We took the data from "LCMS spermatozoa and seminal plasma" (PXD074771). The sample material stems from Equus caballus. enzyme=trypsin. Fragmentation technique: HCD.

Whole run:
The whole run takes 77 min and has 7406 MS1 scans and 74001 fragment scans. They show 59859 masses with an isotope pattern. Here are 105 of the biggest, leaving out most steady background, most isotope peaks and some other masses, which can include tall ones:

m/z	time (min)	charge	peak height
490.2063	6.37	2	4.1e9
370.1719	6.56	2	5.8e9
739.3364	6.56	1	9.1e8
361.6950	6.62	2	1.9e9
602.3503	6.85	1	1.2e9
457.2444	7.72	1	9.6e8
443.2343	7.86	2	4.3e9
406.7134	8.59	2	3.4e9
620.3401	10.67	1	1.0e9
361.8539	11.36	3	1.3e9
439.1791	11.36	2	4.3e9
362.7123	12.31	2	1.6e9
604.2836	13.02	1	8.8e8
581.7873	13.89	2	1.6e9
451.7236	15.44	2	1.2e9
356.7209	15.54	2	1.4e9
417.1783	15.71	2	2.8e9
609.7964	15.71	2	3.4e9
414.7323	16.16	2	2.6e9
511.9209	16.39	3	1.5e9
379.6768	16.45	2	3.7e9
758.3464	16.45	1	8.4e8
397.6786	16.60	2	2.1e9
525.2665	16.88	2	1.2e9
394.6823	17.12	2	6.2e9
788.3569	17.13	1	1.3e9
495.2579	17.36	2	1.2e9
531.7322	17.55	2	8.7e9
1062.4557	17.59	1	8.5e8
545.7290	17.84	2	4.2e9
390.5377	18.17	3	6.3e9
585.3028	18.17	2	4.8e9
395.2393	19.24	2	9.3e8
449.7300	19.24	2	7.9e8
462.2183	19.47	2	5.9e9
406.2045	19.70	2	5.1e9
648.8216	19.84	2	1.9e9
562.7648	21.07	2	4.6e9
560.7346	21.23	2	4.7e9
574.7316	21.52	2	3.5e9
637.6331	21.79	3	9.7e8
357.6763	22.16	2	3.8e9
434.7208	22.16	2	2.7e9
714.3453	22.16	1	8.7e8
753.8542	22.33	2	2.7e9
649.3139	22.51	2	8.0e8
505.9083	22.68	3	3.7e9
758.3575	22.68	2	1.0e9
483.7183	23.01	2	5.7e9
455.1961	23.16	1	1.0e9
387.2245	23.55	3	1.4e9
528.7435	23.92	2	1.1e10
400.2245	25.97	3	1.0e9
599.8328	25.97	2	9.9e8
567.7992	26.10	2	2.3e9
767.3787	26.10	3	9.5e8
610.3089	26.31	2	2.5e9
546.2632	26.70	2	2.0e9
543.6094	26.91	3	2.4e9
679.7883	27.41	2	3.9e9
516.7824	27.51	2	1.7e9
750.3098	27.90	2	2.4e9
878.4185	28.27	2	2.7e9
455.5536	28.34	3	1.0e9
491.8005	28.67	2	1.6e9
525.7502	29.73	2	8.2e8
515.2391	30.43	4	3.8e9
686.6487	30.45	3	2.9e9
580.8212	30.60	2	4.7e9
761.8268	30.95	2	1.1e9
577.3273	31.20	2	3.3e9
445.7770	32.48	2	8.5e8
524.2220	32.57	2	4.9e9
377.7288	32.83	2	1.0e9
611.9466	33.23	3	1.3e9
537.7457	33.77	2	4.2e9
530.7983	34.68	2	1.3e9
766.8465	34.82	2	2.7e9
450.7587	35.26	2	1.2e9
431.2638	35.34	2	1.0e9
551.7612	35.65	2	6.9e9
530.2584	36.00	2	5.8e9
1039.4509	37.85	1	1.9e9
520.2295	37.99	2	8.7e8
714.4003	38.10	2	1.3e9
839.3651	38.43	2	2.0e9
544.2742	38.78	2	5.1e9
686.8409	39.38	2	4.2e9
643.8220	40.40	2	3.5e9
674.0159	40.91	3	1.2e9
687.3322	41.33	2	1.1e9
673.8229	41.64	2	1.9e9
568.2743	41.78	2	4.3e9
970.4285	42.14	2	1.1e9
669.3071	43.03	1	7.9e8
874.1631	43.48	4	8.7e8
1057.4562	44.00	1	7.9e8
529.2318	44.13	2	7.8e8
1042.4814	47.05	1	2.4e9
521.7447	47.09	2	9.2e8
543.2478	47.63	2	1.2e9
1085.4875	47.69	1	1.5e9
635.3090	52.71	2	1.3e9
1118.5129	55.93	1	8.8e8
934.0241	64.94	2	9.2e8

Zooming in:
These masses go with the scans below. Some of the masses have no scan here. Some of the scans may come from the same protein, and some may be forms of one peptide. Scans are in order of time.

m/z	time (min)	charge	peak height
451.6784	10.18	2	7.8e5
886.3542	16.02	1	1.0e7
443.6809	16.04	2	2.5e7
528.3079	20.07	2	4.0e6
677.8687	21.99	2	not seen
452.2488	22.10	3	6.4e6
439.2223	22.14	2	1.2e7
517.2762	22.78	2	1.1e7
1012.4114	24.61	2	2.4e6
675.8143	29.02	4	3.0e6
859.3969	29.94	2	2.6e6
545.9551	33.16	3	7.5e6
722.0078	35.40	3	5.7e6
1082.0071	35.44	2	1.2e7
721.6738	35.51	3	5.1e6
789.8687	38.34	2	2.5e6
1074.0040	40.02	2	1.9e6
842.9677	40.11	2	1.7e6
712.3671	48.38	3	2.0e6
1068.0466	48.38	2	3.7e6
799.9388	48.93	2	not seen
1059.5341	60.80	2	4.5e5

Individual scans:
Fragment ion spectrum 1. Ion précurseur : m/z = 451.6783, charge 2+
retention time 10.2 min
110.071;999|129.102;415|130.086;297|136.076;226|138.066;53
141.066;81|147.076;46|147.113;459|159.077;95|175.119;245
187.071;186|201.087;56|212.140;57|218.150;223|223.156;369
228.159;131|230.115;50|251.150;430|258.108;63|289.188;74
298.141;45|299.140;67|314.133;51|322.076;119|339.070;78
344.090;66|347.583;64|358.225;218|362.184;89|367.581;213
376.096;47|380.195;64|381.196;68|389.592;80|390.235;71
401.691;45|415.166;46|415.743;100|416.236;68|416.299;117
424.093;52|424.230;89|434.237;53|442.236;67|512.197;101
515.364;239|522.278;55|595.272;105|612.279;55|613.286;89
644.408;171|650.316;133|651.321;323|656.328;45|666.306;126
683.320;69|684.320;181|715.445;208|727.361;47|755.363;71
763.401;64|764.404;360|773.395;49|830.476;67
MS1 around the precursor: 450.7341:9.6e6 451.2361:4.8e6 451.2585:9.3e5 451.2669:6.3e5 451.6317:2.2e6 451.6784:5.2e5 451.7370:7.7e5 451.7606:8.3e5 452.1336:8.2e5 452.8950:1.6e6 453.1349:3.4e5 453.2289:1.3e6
Annotation: 147.076 (y1) | 512.197 (b4) | 230.115 (y2-CH4SO) | 110.071 (imm H)
Proposed peptide: HDC[Carbamidomethyl]VPM[Oxidation]Q
Certainty: leaning
Source protein: Cystatin E/M (CST6, A0A9L0R179), if the peptide is right
Further peaks fit a co-eluting peptide: HLEMTAAK/2 at m/z 450.73, with 147.113 (y1) | 218.150 (y2) | 251.150 (b2) | 289.188 (y3) | 380.195 (b3) | 390.235 (y4) | 612.279 (b5) | 650.316 (y6) | 683.320 (b6) | 763.401 (y7)

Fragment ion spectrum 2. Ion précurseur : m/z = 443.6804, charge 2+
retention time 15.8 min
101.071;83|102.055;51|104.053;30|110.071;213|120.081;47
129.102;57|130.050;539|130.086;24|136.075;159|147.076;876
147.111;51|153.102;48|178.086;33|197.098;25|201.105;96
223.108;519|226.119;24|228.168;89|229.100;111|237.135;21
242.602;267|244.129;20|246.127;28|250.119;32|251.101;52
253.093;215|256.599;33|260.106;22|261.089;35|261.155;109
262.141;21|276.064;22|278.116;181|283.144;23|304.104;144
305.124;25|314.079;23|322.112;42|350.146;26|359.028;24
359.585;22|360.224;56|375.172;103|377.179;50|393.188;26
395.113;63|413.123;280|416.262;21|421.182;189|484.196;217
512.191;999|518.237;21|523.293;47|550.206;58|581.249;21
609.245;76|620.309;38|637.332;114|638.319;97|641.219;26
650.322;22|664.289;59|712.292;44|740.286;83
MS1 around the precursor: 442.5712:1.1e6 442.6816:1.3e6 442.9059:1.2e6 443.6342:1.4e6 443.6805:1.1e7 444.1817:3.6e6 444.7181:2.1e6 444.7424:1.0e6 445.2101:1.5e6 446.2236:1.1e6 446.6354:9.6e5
Annotation: 147.076 (y1) | 278.116 (y2) | 375.172 (y3) | 253.093 (b2) | 413.123 (b3) | 512.191 (b4) | 256.599 (b4²⁺) | 609.245 (b5) | 305.124 (b5²⁺) | 740.286 (b6) | 130.050 (y1-NH3) | 260.106 (y2-H2O) | 261.089 (y2-NH3) | 395.113 (b3-H2O) | 484.196 (a4) | 581.249 (a5) | 712.292 (a6) | 201.105 (internal PM-CO) | 229.100 (internal PM) | 276.064 (internal DC[Carbamidomethyl]) | 101.071 (imm Q) | 104.053 (imm M) | 110.071 (imm H)
Proposed peptide: HDC[Carbamidomethyl]VPMQ
Certainty: confident
Source protein: Cystatin E/M (CST6, A0A9L0R179)

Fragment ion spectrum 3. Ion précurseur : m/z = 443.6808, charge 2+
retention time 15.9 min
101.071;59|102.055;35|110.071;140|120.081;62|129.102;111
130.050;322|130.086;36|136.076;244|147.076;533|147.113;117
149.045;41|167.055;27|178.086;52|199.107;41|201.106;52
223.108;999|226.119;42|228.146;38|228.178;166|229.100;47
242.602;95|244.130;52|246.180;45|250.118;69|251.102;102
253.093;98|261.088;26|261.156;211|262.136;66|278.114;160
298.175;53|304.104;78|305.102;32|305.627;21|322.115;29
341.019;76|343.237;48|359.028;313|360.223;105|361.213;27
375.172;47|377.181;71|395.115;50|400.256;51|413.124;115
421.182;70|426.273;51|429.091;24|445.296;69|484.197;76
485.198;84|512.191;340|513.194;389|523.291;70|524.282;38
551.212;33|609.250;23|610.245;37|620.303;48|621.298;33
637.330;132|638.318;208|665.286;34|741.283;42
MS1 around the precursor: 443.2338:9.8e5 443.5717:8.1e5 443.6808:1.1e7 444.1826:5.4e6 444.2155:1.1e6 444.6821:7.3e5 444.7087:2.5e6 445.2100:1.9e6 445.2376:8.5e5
The same precursor as scan 2 and at about the same time. Shared peaks include scan 2's b2, b3, b4, b5, y1, y2 and y3.
Annotation: 147.076 (y1) | 278.114 (y2) | 375.172 (y3) | 253.093 (b2) | 413.124 (b3) | 512.191 (b4) | 609.250 (b5) | 130.050 (y1-NH3) | 261.088 (y2-NH3) | 395.115 (b3-H2O) | 484.197 (a4) | 101.071 (imm Q) | 110.071 (imm H)
Proposed peptide: HDC[Carbamidomethyl]VPMQ
Certainty: fairly confident
Source protein: Cystatin E/M (CST6, A0A9L0R179)

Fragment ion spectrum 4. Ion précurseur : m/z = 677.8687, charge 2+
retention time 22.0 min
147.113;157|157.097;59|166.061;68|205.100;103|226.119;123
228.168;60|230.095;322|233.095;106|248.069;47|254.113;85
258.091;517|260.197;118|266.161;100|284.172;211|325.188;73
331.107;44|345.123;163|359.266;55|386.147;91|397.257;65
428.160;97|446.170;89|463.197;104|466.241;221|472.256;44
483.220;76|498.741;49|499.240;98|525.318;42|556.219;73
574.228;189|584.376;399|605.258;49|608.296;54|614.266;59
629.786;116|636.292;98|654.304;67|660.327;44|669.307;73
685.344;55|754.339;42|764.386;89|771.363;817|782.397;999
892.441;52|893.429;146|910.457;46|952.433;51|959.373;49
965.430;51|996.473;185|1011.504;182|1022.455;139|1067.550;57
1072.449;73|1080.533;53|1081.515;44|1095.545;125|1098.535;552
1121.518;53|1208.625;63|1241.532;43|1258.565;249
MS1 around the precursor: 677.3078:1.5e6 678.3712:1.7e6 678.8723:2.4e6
Annotation: 147.113 (y1) | 260.197 (y2) | 359.266 (y3) | 584.376 (y5) | 472.256 (b4) | 771.363 (b7) | 996.473 (b9) | 498.741 (b9²⁺) | 1095.545 (b10) | 1208.625 (b11) | 754.339 (b7-NH3) | 1067.550 (a10) | 325.188 (internal PQV)
Proposed peptide: RDLSPSDPQVLK
Certainty: fairly confident
Source protein: Cystatin E/M (CST6, A0A9L0R179)

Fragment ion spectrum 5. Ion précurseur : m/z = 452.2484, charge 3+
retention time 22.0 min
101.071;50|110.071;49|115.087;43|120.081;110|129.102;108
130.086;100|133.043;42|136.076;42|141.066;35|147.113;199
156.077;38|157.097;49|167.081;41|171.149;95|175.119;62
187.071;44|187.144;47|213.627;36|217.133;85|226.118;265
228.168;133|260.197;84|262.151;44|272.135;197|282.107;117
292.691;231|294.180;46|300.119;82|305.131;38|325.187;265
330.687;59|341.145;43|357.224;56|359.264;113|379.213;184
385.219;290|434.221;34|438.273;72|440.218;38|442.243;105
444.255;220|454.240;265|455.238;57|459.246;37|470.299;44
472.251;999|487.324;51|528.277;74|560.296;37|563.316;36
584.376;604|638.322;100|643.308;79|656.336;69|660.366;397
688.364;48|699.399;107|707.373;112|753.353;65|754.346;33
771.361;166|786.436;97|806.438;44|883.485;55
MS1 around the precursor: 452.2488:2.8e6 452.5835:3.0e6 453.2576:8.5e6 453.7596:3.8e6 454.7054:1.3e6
The same neutral mass as scan 4, in a different charge state and at about the same time. Recurring here: scan 4's b4, b7, y1, y2, y3 and y5.
Annotation: 147.113 (y1) | 260.197 (y2) | 359.264 (y3) | 487.324 (y4) | 584.376 (y5) | 292.691 (y5²⁺) | 699.399 (y6) | 786.436 (y7) | 883.485 (y8) | 442.243 (y8²⁺) | 272.135 (b2) | 385.219 (b3) | 472.251 (b4) | 656.336 (b6) | 771.361 (b7) | 129.102 (y1-H2O) | 130.086 (y1-NH3) | 470.299 (y4-NH3) | 454.240 (b4-H2O) | 638.322 (b6-H2O) | 753.353 (b7-H2O) | 357.224 (a3) | 444.255 (a4) | 226.118 (internal PQ) | 282.107 (internal PSD-H2O) | 300.119 (internal PSD) | 325.187 (internal PQV) | 341.145 (internal DPQ) | 438.273 (internal PQVL) | 101.071 (imm Q)
Proposed peptide: RDLSPSDPQVLK
Certainty: confident
Source protein: Cystatin E/M (CST6, A0A9L0R179)

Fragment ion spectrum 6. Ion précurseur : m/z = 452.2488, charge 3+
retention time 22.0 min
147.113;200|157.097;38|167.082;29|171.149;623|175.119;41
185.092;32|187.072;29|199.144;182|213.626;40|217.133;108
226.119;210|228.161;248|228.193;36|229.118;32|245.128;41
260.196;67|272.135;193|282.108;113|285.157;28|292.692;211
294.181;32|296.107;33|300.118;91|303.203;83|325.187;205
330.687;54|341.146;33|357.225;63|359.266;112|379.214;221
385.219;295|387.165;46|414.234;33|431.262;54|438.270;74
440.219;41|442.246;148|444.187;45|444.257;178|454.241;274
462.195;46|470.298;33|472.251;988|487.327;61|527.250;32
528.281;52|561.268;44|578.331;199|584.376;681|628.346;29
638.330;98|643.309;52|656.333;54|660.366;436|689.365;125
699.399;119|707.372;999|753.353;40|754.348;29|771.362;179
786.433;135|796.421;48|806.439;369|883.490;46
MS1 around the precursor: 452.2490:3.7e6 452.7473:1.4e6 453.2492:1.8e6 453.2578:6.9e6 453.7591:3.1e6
Same precursor as scan 5 and at about the same time. The peaks in common include scan 5's y3, y4, y5, y5²⁺, y6, y7, y8 and y8²⁺.
Annotation: 147.113 (y1) | 260.196 (y2) | 359.266 (y3) | 487.327 (y4) | 584.376 (y5) | 292.692 (y5²⁺) | 699.399 (y6) | 786.433 (y7) | 883.490 (y8) | 442.246 (y8²⁺) | 272.135 (b2) | 385.219 (b3) | 472.251 (b4) | 285.157 (b5²⁺) | 656.333 (b6) | 771.362 (b7) | 470.298 (y4-NH3) | 454.241 (b4-H2O) | 638.330 (b6-H2O) | 753.353 (b7-H2O) | 357.225 (a3) | 444.257 (a4) | 157.097 (internal SP-CO) | 167.082 (internal SP-H2O) | 185.092 (internal SP) | 226.119 (internal PQ) | 229.118 (internal DL) | 282.108 (internal PSD-H2O) | 300.118 (internal PSD) | 325.187 (internal PQV) | 341.146 (internal DPQ) | 438.270 (internal PQVL)
Proposed peptide: RDLSPSDPQVLK
Certainty: confident
Source protein: Cystatin E/M (CST6, A0A9L0R179)

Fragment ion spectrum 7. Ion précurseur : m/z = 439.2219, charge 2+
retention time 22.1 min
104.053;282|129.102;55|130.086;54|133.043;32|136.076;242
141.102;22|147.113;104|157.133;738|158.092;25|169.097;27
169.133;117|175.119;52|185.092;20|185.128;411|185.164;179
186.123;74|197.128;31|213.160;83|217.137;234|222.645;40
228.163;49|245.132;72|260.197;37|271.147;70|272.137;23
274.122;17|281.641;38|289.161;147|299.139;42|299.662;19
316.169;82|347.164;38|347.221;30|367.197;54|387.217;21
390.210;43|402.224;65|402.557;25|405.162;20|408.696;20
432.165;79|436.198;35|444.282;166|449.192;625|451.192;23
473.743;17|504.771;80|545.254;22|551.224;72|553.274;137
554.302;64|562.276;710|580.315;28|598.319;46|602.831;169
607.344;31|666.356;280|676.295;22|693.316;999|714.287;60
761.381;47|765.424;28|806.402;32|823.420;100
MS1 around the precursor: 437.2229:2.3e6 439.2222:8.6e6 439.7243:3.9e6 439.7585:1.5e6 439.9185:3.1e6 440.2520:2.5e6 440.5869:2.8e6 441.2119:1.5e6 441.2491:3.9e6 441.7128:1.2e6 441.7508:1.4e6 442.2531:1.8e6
Annotation: 175.119 (y1) | 289.161 (y3) | 449.192 (y4) | 562.276 (y5) | 281.641 (y5²⁺) | 693.316 (y6) | 347.164 (y6²⁺) | 806.402 (y7) | 185.128 (b2) | 316.169 (b3) | 158.092 (y1-NH3) | 272.137 (y3-NH3) | 432.165 (y4-NH3) | 545.254 (y5-NH3) | 676.295 (y6-NH3) | 157.133 (a2) | 217.137 (internal LM-CO) | 245.132 (internal LM) | 274.122 (internal LC[Carbamidomethyl]) | 405.162 (internal MLC[Carbamidomethyl]) | 104.053 (imm M) | 133.043 (imm C(cam))
Proposed peptide: ALMLC[Carbamidomethyl]GGR
Certainty: confident
Source protein: Galectin-3-binding protein (LGALS3BP, A0A3Q2I8H8)
Further peaks fit a co-eluting peptide: LVIYTNR/2 at m/z 439.76, with 213.160 (b2) | 390.210 (y3) | 553.274 (y4) | 666.356 (y5) | 765.424 (y6)

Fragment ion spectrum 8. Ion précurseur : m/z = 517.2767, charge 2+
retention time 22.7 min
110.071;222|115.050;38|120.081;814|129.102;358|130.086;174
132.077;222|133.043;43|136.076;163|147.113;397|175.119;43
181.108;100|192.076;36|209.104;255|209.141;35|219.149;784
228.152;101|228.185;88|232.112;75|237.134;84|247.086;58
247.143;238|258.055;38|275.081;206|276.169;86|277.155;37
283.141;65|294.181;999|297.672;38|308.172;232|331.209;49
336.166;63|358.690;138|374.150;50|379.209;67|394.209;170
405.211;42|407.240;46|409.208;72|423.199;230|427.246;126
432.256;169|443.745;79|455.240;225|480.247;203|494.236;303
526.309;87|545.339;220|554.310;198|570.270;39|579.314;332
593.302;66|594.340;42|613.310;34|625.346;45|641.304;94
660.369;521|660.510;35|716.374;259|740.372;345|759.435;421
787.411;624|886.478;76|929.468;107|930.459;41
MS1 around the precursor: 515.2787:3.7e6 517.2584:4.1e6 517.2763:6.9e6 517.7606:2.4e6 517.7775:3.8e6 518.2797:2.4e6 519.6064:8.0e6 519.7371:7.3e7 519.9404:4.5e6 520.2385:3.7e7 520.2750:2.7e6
Annotation: 147.113 (y1) | 294.181 (y2) | 409.208 (y3) | 480.247 (y4) | 579.314 (y5) | 716.374 (y6) | 358.690 (y6²⁺) | 787.411 (y7) | 394.209 (y7²⁺) | 886.478 (y8) | 443.745 (y8²⁺) | 247.143 (b2) | 455.240 (b4) | 554.310 (b5) | 625.346 (b6) | 740.372 (b7) | 129.102 (y1-H2O) | 130.086 (y1-NH3) | 276.169 (y2-H2O) | 277.155 (y2-NH3) | 232.112 (y4-NH3²⁺) | 219.149 (a2) | 427.246 (a4) | 181.108 (internal AH-CO) | 209.104 (internal AH) | 209.141 (internal HV-CO) | 237.134 (internal HV) | 308.172 (internal VAH) | 379.209 (internal AHVA) | 407.240 (internal VAHV) | 423.199 (internal HVAD) | 110.071 (imm H) | 120.081 (imm F)
Proposed peptide: FVAHVADFK
Certainty: confident
Source protein: Galectin-3-binding protein (LGALS3BP, A0A3Q2I8H8)

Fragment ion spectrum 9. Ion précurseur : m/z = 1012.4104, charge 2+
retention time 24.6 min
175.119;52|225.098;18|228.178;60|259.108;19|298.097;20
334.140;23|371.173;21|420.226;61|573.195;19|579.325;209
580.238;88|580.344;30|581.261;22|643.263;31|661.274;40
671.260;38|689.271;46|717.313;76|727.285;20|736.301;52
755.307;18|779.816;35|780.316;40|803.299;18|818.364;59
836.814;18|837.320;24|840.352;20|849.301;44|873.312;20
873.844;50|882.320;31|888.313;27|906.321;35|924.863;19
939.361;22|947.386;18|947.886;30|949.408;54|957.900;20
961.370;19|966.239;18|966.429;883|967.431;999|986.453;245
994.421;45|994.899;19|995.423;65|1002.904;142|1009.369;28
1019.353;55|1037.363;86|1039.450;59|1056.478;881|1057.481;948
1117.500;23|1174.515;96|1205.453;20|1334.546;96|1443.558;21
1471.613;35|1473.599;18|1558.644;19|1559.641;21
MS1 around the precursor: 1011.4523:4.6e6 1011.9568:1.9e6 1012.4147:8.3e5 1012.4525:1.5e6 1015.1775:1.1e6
Annotation: -
Proposed peptide: unassigned

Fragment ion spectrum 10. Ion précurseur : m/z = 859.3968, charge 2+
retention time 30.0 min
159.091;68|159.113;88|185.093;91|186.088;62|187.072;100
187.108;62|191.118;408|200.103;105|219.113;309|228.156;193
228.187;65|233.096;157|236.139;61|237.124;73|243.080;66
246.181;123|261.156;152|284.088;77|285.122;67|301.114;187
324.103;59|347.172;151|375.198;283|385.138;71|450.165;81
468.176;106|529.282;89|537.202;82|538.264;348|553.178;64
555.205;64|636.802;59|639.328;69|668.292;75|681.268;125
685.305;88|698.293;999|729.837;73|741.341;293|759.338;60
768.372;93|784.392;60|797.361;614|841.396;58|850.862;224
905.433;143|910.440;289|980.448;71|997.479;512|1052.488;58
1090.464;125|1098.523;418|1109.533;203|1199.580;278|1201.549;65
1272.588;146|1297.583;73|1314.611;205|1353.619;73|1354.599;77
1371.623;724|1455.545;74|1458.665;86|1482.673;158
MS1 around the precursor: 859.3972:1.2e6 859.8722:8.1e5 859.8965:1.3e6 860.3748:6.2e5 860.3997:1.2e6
Annotation: 261.156 (y2) | 375.198 (y3) | 538.264 (y4) | 698.293 (y5) | 797.361 (y6) | 910.440 (y7) | 997.479 (y8) | 1098.523 (y9) | 1199.580 (y10) | 1314.611 (y11) | 1371.623 (y12) | 219.113 (b2) | 347.172 (b3) | 681.268 (y5-NH3) | 980.448 (y8-NH3) | 1297.583 (y11-NH3) | 1353.619 (y12-H2O) | 1354.599 (y12-NH3) | 741.341 (y13-H2O²⁺) | 191.118 (a2) | 186.088 (internal QG) | 200.103 (internal AQ) | 301.114 (internal QGD) | 324.103 (internal C[Carbamidomethyl]Y)
Proposed peptide: FAQGDTTSLVC[Carbamidomethyl]YNNK
Certainty: confident
Source protein: Junctional adhesion molecule A (F11R, F7B6C3)

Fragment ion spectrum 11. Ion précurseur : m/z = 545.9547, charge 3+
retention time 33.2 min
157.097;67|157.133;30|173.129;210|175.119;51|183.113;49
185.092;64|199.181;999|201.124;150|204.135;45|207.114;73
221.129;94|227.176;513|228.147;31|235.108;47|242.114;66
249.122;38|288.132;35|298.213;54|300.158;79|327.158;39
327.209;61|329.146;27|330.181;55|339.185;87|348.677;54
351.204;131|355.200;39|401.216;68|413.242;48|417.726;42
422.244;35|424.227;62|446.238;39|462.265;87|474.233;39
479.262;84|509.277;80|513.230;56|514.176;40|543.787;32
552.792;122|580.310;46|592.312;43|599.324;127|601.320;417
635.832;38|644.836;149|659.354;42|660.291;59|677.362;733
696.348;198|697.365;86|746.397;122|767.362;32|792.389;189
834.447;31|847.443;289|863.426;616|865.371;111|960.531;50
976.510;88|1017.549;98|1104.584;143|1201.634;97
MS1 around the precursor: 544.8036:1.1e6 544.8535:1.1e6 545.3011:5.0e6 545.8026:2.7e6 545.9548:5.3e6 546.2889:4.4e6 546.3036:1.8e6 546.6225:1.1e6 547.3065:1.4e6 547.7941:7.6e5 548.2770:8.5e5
Annotation: 175.119 (y1) | 462.265 (y4) | 599.324 (y5) | 746.397 (y6) | 847.443 (y7) | 424.227 (y7²⁺) | 960.531 (y8) | 1017.549 (y9) | 509.277 (y9²⁺) | 1104.584 (y10) | 552.792 (y10²⁺) | 1201.634 (y11) | 601.320 (y11²⁺) | 644.836 (y12²⁺) | 201.124 (b2) | 543.787 (y10-H2O²⁺) | 592.312 (y11-H2O²⁺) | 635.832 (y12-H2O²⁺) | 183.113 (b2-H2O) | 330.181 (b3-H2O) | 173.129 (a2) | 242.114 (internal PSG) | 329.146 (internal SPSG) | 355.200 (internal PSGI)
Proposed peptide: VTFSPSGITFHSVTR
Certainty: confident
Source protein: Junctional adhesion molecule A (F11R, F7B6C3)
Further peaks fit a co-eluting peptide: LLADPTGAFGK/2 at m/z 545.30, with 204.135 (y2) | 227.176 (b2) | 298.213 (b3) | 351.204 (y3) | 413.242 (b4) | 479.262 (y5) | 580.310 (y6) | 677.362 (y7) | 792.389 (y8) | 863.426 (y9) | 976.510 (y10)

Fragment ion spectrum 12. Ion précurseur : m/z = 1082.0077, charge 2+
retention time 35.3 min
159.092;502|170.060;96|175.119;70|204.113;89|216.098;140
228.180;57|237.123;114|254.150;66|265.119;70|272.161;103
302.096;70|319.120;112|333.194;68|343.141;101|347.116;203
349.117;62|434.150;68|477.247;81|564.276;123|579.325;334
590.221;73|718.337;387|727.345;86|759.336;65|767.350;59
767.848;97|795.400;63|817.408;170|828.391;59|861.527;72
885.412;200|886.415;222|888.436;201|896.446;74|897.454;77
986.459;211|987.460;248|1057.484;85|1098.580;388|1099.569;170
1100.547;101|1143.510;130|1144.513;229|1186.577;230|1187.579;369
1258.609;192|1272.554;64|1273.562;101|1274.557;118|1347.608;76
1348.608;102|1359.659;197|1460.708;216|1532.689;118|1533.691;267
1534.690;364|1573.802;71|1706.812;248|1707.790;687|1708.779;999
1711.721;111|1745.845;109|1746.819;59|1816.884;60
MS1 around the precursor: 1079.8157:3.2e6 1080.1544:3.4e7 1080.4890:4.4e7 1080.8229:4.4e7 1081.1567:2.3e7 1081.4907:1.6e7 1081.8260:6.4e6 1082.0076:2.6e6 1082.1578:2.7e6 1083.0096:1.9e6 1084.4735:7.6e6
Annotation: 718.337 (y6) | 817.408 (y7) | 888.436 (y8) | 1098.580 (y10) | 1258.609 (y11) | 1359.659 (y12) | 1460.708 (y13) | 1573.802 (y14) | 1745.845 (y16) | 1816.884 (y17) | 216.098 (b2) | 590.221 (b6)
Proposed peptide: NTMAGDLTTC[Carbamidomethyl]PLAVGEQQEK
Certainty: confident
Source protein: Cystatin E/M (CST6, A0A9L0R179)

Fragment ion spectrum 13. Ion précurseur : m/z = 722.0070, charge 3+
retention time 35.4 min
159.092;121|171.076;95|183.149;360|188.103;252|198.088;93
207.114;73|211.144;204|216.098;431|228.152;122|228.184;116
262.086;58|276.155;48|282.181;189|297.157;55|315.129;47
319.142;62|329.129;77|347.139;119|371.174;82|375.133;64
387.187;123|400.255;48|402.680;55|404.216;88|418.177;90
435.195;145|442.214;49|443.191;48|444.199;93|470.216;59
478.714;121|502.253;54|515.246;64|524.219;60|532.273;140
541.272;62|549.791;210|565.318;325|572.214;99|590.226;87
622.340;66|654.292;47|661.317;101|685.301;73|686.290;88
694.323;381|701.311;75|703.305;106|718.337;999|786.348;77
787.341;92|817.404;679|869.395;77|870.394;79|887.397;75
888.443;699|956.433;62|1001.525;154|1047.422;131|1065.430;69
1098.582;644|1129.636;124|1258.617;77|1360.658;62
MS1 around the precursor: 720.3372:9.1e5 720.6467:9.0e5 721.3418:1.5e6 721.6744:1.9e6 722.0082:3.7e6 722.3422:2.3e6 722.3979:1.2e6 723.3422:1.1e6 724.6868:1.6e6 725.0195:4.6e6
Annotation: 276.155 (y2) | 404.216 (y3) | 532.273 (y4) | 661.317 (y5) | 718.337 (y6) | 817.404 (y7) | 888.443 (y8) | 1001.525 (y9) | 1098.582 (y10) | 549.791 (y10²⁺) | 1258.617 (y11) | 216.098 (b2) | 347.139 (b3) | 418.177 (b4) | 590.226 (b6) | 703.305 (b7) | 1065.430 (b10) | 387.187 (y3-NH3) | 515.246 (y4-NH3) | 701.311 (y6-NH3) | 198.088 (b2-H2O) | 329.129 (b3-H2O) | 572.214 (b6-H2O) | 685.301 (b7-H2O) | 786.348 (b8-H2O) | 887.397 (b9-H2O) | 1047.422 (b10-H2O) | 188.103 (a2) | 319.142 (a3) | 183.149 (internal PL-CO) | 211.144 (internal PL) | 262.086 (internal TC[Carbamidomethyl]) | 282.181 (internal PLA) | 315.129 (internal GEQ) | 371.174 (internal C[Carbamidomethyl]PL) | 375.133 (internal MAGD) | 442.214 (internal C[Carbamidomethyl]PLA) | 443.191 (internal GEQQ)
Proposed peptide: NTMAGDLTTC[Carbamidomethyl]PLAVGEQQEK at M+1
Certainty: confident
Source protein: Cystatin E/M (CST6, A0A9L0R179)

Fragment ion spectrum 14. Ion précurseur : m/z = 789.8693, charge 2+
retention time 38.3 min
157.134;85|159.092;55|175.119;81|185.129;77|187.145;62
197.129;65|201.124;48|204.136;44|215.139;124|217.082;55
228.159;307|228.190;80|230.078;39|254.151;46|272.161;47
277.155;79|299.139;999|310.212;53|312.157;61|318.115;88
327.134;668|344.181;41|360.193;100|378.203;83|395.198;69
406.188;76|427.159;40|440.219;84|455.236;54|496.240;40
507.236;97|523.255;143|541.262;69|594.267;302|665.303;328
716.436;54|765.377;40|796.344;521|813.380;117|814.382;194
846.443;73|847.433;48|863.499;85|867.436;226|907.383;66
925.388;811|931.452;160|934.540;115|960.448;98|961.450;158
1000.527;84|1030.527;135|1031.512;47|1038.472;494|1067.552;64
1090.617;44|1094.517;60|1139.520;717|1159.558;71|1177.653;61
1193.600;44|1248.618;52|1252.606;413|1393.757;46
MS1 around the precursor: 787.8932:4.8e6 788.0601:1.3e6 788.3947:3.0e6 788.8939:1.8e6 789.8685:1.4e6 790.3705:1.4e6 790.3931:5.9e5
Annotation: 175.119 (y1) | 406.188 (y3) | 507.236 (y4) | 594.267 (y5) | 665.303 (y6) | 796.344 (y7) | 925.388 (y8) | 1038.472 (y9) | 1139.520 (y10) | 1252.606 (y11) | 327.134 (b2) | 440.219 (b3) | 541.262 (b4) | 907.383 (y8-H2O) | 523.255 (b4-H2O) | 765.377 (b6-H2O) | 299.139 (a2) | 187.145 (internal LT-CO) | 197.129 (internal LT-H2O) | 215.139 (internal LT) | 277.155 (internal YL) | 344.181 (internal TLE) | 360.193 (internal YLT-H2O) | 378.203 (internal YLT)
Proposed peptide: YYLTLEMASTAC[Carbamidomethyl]R
Certainty: confident
Source protein: Cystatin E/M (CST6, A0A9L0R179)

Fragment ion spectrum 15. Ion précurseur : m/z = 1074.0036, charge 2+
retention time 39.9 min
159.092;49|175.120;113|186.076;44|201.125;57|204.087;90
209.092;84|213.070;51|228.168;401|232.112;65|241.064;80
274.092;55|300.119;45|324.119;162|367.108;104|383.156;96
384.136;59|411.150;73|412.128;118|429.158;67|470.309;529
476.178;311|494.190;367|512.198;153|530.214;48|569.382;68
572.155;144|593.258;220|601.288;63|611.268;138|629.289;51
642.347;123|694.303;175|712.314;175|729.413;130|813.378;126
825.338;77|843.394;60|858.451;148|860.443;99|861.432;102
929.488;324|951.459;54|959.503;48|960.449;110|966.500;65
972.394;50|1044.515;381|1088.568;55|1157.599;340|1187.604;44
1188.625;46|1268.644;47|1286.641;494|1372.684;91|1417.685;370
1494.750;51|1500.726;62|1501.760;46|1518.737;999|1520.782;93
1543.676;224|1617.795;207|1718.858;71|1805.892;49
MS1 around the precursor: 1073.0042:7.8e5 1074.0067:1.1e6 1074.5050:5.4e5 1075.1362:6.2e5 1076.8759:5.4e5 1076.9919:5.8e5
Annotation: 175.120 (y1) | 470.309 (y4) | 569.382 (y5) | 729.413 (y6) | 858.451 (y7) | 929.488 (y8) | 1044.515 (y9) | 1157.599 (y10) | 1286.641 (y11) | 1417.685 (y12) | 1518.737 (y13) | 1617.795 (y14) | 1718.858 (y15) | 1805.892 (y16) | 429.158 (b4) | 530.214 (b5) | 629.289 (b6) | 1268.644 (y11-H2O) | 1500.726 (y13-H2O) | 209.092 (b2-H2O) | 324.119 (b3-H2O) | 411.150 (b4-H2O) | 512.198 (b5-H2O) | 611.268 (b6-H2O) | 712.314 (b7-H2O) | 972.394 (b9-H2O) | 601.288 (a6) | 201.125 (internal TV) | 300.119 (internal PDS)
Proposed peptide: EPDSTVTMELDAEC[Carbamidomethyl]VPVVR
Certainty: confident
Source protein: Galectin-3-binding protein (LGALS3BP, A0A3Q2I8H8)

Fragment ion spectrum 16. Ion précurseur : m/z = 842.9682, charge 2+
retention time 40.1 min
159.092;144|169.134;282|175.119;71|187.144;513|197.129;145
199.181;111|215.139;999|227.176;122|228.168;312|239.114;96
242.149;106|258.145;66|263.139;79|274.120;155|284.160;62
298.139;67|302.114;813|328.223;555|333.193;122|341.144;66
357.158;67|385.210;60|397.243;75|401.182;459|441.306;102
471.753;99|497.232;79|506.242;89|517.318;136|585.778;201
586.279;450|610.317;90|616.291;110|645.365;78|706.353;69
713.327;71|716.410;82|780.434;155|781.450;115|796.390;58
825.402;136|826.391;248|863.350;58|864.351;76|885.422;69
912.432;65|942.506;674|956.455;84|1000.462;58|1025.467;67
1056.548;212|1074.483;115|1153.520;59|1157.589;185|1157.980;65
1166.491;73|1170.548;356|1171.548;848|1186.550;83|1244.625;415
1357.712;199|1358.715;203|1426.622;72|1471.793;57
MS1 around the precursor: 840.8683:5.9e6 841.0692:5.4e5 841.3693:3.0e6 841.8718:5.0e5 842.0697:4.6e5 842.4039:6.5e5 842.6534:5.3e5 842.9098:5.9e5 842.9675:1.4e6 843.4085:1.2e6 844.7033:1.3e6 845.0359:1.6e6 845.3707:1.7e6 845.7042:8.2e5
Annotation: 333.193 (y2) | 517.318 (y4) | 716.410 (y6) | 942.506 (y8) | 471.753 (y8²⁺) | 1056.548 (y9) | 1157.589 (y10) | 1244.625 (y11) | 1357.712 (y12) | 215.139 (b2) | 328.223 (b3) | 441.306 (b4) | 197.129 (b2-H2O) | 187.144 (a2) | 298.139 (internal PEA) | 341.144 (internal NPE) | 497.232 (internal PEAQA) | 610.317 (internal PEAQAL) | 159.092 (imm W) | 1358.715 (y12 isotope)
Proposed peptide: TLILSTNPEAQALWK
Certainty: confident
Source protein: Galectin-3-binding protein (LGALS3BP, A0A3Q2I8H8)

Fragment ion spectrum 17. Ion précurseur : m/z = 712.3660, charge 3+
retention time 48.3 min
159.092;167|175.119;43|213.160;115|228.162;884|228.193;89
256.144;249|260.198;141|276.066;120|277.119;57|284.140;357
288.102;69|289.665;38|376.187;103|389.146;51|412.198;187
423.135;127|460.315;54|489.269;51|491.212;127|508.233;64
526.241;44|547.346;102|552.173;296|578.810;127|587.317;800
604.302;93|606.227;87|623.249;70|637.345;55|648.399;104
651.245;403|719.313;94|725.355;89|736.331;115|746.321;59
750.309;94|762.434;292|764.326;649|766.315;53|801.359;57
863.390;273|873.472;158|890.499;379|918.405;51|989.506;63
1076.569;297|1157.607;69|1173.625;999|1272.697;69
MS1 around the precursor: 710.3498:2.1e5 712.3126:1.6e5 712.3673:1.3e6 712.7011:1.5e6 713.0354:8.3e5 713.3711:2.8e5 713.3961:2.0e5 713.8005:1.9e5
Annotation: 260.198 (y2) | 460.315 (y4) | 547.346 (y5) | 648.399 (y6) | 762.434 (y7) | 890.499 (y8) | 1076.569 (y9) | 1173.625 (y10) | 587.317 (y10²⁺) | 1272.697 (y11) | 276.066 (b2) | 423.135 (b3) | 552.173 (b4) | 651.245 (b5) | 764.326 (b6) | 863.390 (b7) | 873.472 (y8-NH3) | 578.810 (y10-NH3²⁺) | 746.321 (b6-H2O) | 623.249 (a5) | 736.331 (a6) | 213.160 (internal VL) | 256.144 (internal PW-CO) | 277.119 (internal FE) | 284.140 (internal PW) | 376.187 (internal FEV) | 412.198 (internal PWQ) | 489.269 (internal FEVL) | 491.212 (internal DFEV) | 526.241 (internal PWQN) | 159.092 (imm W)
Proposed peptide: C[Carbamidomethyl]DFEVLVVPWQNTSSLLK
Certainty: confident
Source protein: Cystatin E/M (CST6, A0A9L0R179)

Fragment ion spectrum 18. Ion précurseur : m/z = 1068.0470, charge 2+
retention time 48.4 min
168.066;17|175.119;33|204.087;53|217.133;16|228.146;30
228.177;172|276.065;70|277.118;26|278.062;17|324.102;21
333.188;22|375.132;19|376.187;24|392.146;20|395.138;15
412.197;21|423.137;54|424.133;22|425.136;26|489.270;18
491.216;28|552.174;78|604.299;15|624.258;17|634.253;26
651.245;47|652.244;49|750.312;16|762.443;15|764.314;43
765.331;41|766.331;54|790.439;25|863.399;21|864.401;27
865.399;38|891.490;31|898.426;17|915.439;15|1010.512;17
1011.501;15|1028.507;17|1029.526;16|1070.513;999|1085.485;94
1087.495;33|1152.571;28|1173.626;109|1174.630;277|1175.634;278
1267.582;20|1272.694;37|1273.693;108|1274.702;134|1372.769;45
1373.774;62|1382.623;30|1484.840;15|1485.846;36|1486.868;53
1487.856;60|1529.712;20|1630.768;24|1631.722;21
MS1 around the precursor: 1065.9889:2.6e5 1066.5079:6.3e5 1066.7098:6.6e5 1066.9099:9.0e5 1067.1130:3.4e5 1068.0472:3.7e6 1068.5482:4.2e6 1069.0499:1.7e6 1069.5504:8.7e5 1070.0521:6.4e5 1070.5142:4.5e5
Same neutral mass as scan 17, in a different charge state and at about the same time. Shared peaks include that scan's b2, b3, b4, b5, b7, y7, y10 and y11.
Annotation: 762.443 (y7) | 1173.626 (y10) | 1272.694 (y11) | 1484.840 (y13) | 276.065 (b2) | 423.137 (b3) | 552.174 (b4) | 651.245 (b5) | 863.399 (b7) | 395.138 (a3)
Proposed peptide: C[Carbamidomethyl]DFEVLVVPWQNTSSLLK
Certainty: fairly confident
Source protein: Cystatin E/M (CST6, A0A9L0R179)

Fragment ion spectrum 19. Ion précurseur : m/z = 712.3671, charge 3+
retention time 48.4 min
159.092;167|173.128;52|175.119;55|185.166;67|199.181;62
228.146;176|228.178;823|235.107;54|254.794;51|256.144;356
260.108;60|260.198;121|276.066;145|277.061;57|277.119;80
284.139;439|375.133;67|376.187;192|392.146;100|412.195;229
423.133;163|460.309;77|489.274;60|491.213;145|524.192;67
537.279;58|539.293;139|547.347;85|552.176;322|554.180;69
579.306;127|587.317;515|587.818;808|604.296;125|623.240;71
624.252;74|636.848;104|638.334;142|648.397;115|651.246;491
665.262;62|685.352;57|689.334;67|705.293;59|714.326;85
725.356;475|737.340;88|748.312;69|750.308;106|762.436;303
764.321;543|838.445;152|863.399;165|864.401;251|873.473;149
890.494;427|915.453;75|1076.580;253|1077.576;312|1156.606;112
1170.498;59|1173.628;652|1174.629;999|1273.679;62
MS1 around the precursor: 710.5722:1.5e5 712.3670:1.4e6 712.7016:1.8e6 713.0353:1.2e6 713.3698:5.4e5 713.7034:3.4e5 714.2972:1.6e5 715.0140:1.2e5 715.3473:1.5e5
Same neutral mass as scan 18, at another charge and at about the same time. Recurring here: that scan's b2, b3, b4, b5, b7, y7 and y10.
Annotation: 260.198 (y2) | 460.309 (y4) | 547.347 (y5) | 648.397 (y6) | 762.436 (y7) | 890.494 (y8) | 1076.580 (y9) | 1173.628 (y10) | 587.317 (y10²⁺) | 636.848 (y11²⁺) | 276.066 (b2) | 423.133 (b3) | 552.176 (b4) | 651.246 (b5) | 764.321 (b6) | 863.399 (b7) | 873.473 (y8-NH3) | 1156.606 (y10-NH3) | 376.187 (internal FEV) | 392.146 (internal DFE) | 412.195 (internal PWQ) | 489.274 (internal FEVL) | 491.213 (internal DFEV) | 714.326 (internal PWQNTS) | 159.092 (imm W) | 1077.576 (y9 isotope)
Proposed peptide: C[Carbamidomethyl]DFEVLVVPWQNTSSLLK
Certainty: confident
Source protein: Cystatin E/M (CST6, A0A9L0R179)

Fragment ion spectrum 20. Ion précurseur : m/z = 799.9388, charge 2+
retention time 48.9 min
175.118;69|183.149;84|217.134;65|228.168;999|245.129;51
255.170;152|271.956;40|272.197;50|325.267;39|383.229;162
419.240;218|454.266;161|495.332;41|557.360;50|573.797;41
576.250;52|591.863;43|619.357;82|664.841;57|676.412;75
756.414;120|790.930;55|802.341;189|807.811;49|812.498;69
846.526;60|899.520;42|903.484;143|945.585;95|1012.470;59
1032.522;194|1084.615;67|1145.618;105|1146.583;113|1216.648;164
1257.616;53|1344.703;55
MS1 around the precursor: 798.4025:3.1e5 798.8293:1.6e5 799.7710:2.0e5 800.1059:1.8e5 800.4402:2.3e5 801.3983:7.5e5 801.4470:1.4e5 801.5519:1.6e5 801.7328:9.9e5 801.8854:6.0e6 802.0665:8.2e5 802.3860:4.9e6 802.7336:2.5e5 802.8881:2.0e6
Annotation: 175.118 (y1) | 419.240 (y3) | 619.357 (y5) | 756.414 (y6) | 903.484 (y7) | 1032.522 (y8) | 1145.618 (y9) | 1216.648 (y10) | 1344.703 (y11) | 255.170 (b2) | 383.229 (b3) | 454.266 (b4) | 790.930 (precursor-H2O²⁺) | 217.134 (internal PF-CO) | 245.129 (internal PF)
Proposed peptide: [Formyl]-ILQALEFHTVPFR
Certainty: fairly confident
Source protein: Galectin-3-binding protein (LGALS3BP, A0A3Q2I8H8)

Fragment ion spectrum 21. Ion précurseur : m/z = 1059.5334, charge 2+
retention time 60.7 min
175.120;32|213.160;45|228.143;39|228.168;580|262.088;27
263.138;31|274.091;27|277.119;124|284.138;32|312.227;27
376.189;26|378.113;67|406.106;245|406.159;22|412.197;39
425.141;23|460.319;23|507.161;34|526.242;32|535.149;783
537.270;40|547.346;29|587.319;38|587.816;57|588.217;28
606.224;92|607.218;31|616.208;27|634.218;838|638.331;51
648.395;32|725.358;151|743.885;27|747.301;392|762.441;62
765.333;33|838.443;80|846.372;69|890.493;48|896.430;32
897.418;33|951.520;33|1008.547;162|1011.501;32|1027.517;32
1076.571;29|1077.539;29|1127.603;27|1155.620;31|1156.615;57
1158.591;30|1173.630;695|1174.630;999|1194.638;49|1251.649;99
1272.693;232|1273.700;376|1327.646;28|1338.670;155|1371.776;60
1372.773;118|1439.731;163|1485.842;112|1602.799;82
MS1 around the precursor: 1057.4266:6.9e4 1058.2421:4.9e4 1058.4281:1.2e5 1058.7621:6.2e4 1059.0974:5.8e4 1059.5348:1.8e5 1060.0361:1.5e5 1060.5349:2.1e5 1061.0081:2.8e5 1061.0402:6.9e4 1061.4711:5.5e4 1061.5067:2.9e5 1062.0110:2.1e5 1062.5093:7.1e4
Compared with scan 17, the neutral mass is about 17.02 Da lighter. Recurring here: scan 17's y5, y6, y7, y8, y9, y10, y10²⁺ and y11. Shifted by that mass: that scan's b3 to 406.106, b4 to 535.149, b5 to 634.218, b6 to 747.301, b7 to 846.372.
Annotation: 460.319 (y4) | 547.346 (y5) | 648.395 (y6) | 762.441 (y7) | 890.493 (y8) | 1076.571 (y9) | 1173.630 (y10) | 587.319 (y10²⁺) | 1272.693 (y11) | 1371.776 (y12) | 406.106 (b3) | 535.149 (b4) | 634.218 (b5) | 747.301 (b6) | 846.372 (b7) | 1155.620 (y10-H2O) | 1156.615 (y10-NH3) | 616.208 (b5-H2O) | 378.113 (a3) | 606.224 (a5) | 213.160 (internal VL) | 277.119 (internal FE) | 284.138 (internal PW) | 312.227 (internal VLV) | 376.189 (internal FEV) | 412.197 (internal PWQ) | 526.242 (internal PWQN) | 1174.630 (y10 isotope)
Proposed peptide: C[Pyro-carbamidomethyl]DFEVLVVPWQNTSSLLK
Certainty: leaning
Source protein: Cystatin E/M (CST6, A0A9L0R179), if the peptide is right

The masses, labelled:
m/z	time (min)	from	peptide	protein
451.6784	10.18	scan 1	HDC[Carbamidomethyl]VPM[Oxidation]Q (uncertain)	CST6, if the peptide is right
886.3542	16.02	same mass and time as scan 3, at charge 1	HDC[Carbamidomethyl]VPMQ	CST6
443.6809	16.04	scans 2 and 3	HDC[Carbamidomethyl]VPMQ	CST6
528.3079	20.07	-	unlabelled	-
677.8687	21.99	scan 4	RDLSPSDPQVLK	CST6
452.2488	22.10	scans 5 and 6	RDLSPSDPQVLK	CST6
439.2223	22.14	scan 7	ALMLC[Carbamidomethyl]GGR	LGALS3BP
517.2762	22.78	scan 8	FVAHVADFK	LGALS3BP
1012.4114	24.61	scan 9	unlabelled	-
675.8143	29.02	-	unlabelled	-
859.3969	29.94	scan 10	FAQGDTTSLVC[Carbamidomethyl]YNNK	F11R
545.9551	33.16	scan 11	VTFSPSGITFHSVTR	F11R
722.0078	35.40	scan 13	NTMAGDLTTC[Carbamidomethyl]PLAVGEQQEK at M+1	CST6
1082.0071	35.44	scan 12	NTMAGDLTTC[Carbamidomethyl]PLAVGEQQEK	CST6
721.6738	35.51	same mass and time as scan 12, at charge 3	NTMAGDLTTC[Carbamidomethyl]PLAVGEQQEK	CST6
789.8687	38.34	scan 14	YYLTLEMASTAC[Carbamidomethyl]R	CST6
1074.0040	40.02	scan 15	EPDSTVTMELDAEC[Carbamidomethyl]VPVVR	LGALS3BP
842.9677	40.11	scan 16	TLILSTNPEAQALWK	LGALS3BP
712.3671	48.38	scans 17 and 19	C[Carbamidomethyl]DFEVLVVPWQNTSSLLK	CST6
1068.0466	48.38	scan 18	C[Carbamidomethyl]DFEVLVVPWQNTSSLLK	CST6
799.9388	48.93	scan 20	[Formyl]-ILQALEFHTVPFR	LGALS3BP
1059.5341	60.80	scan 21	C[Pyro-carbamidomethyl]DFEVLVVPWQNTSSLLK (uncertain)	CST6, if the peptide is right

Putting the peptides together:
- Scans 2, 3, 4, 5, 6, 12, 13, 14, 17, 18 and 19: 5 peptides of Cystatin E/M (CST6, A0A9L0R179). These scans cover residues 41-52, 89-101, 103-122 and 125-149 of its 149 residues. Scans 1 and 21 may belong here too.
- Scans 7, 8, 15, 16 and 20: 5 peptides of Galectin-3-binding protein (LGALS3BP, A0A3Q2I8H8). These scans cover residues 173-206, 377-389 and 504-520 of its 567 residues.
- Scans 10 and 11: 2 peptides of Junctional adhesion molecule A (F11R, F7B6C3). These scans cover residues 64-78 and 87-101 of its 301 residues.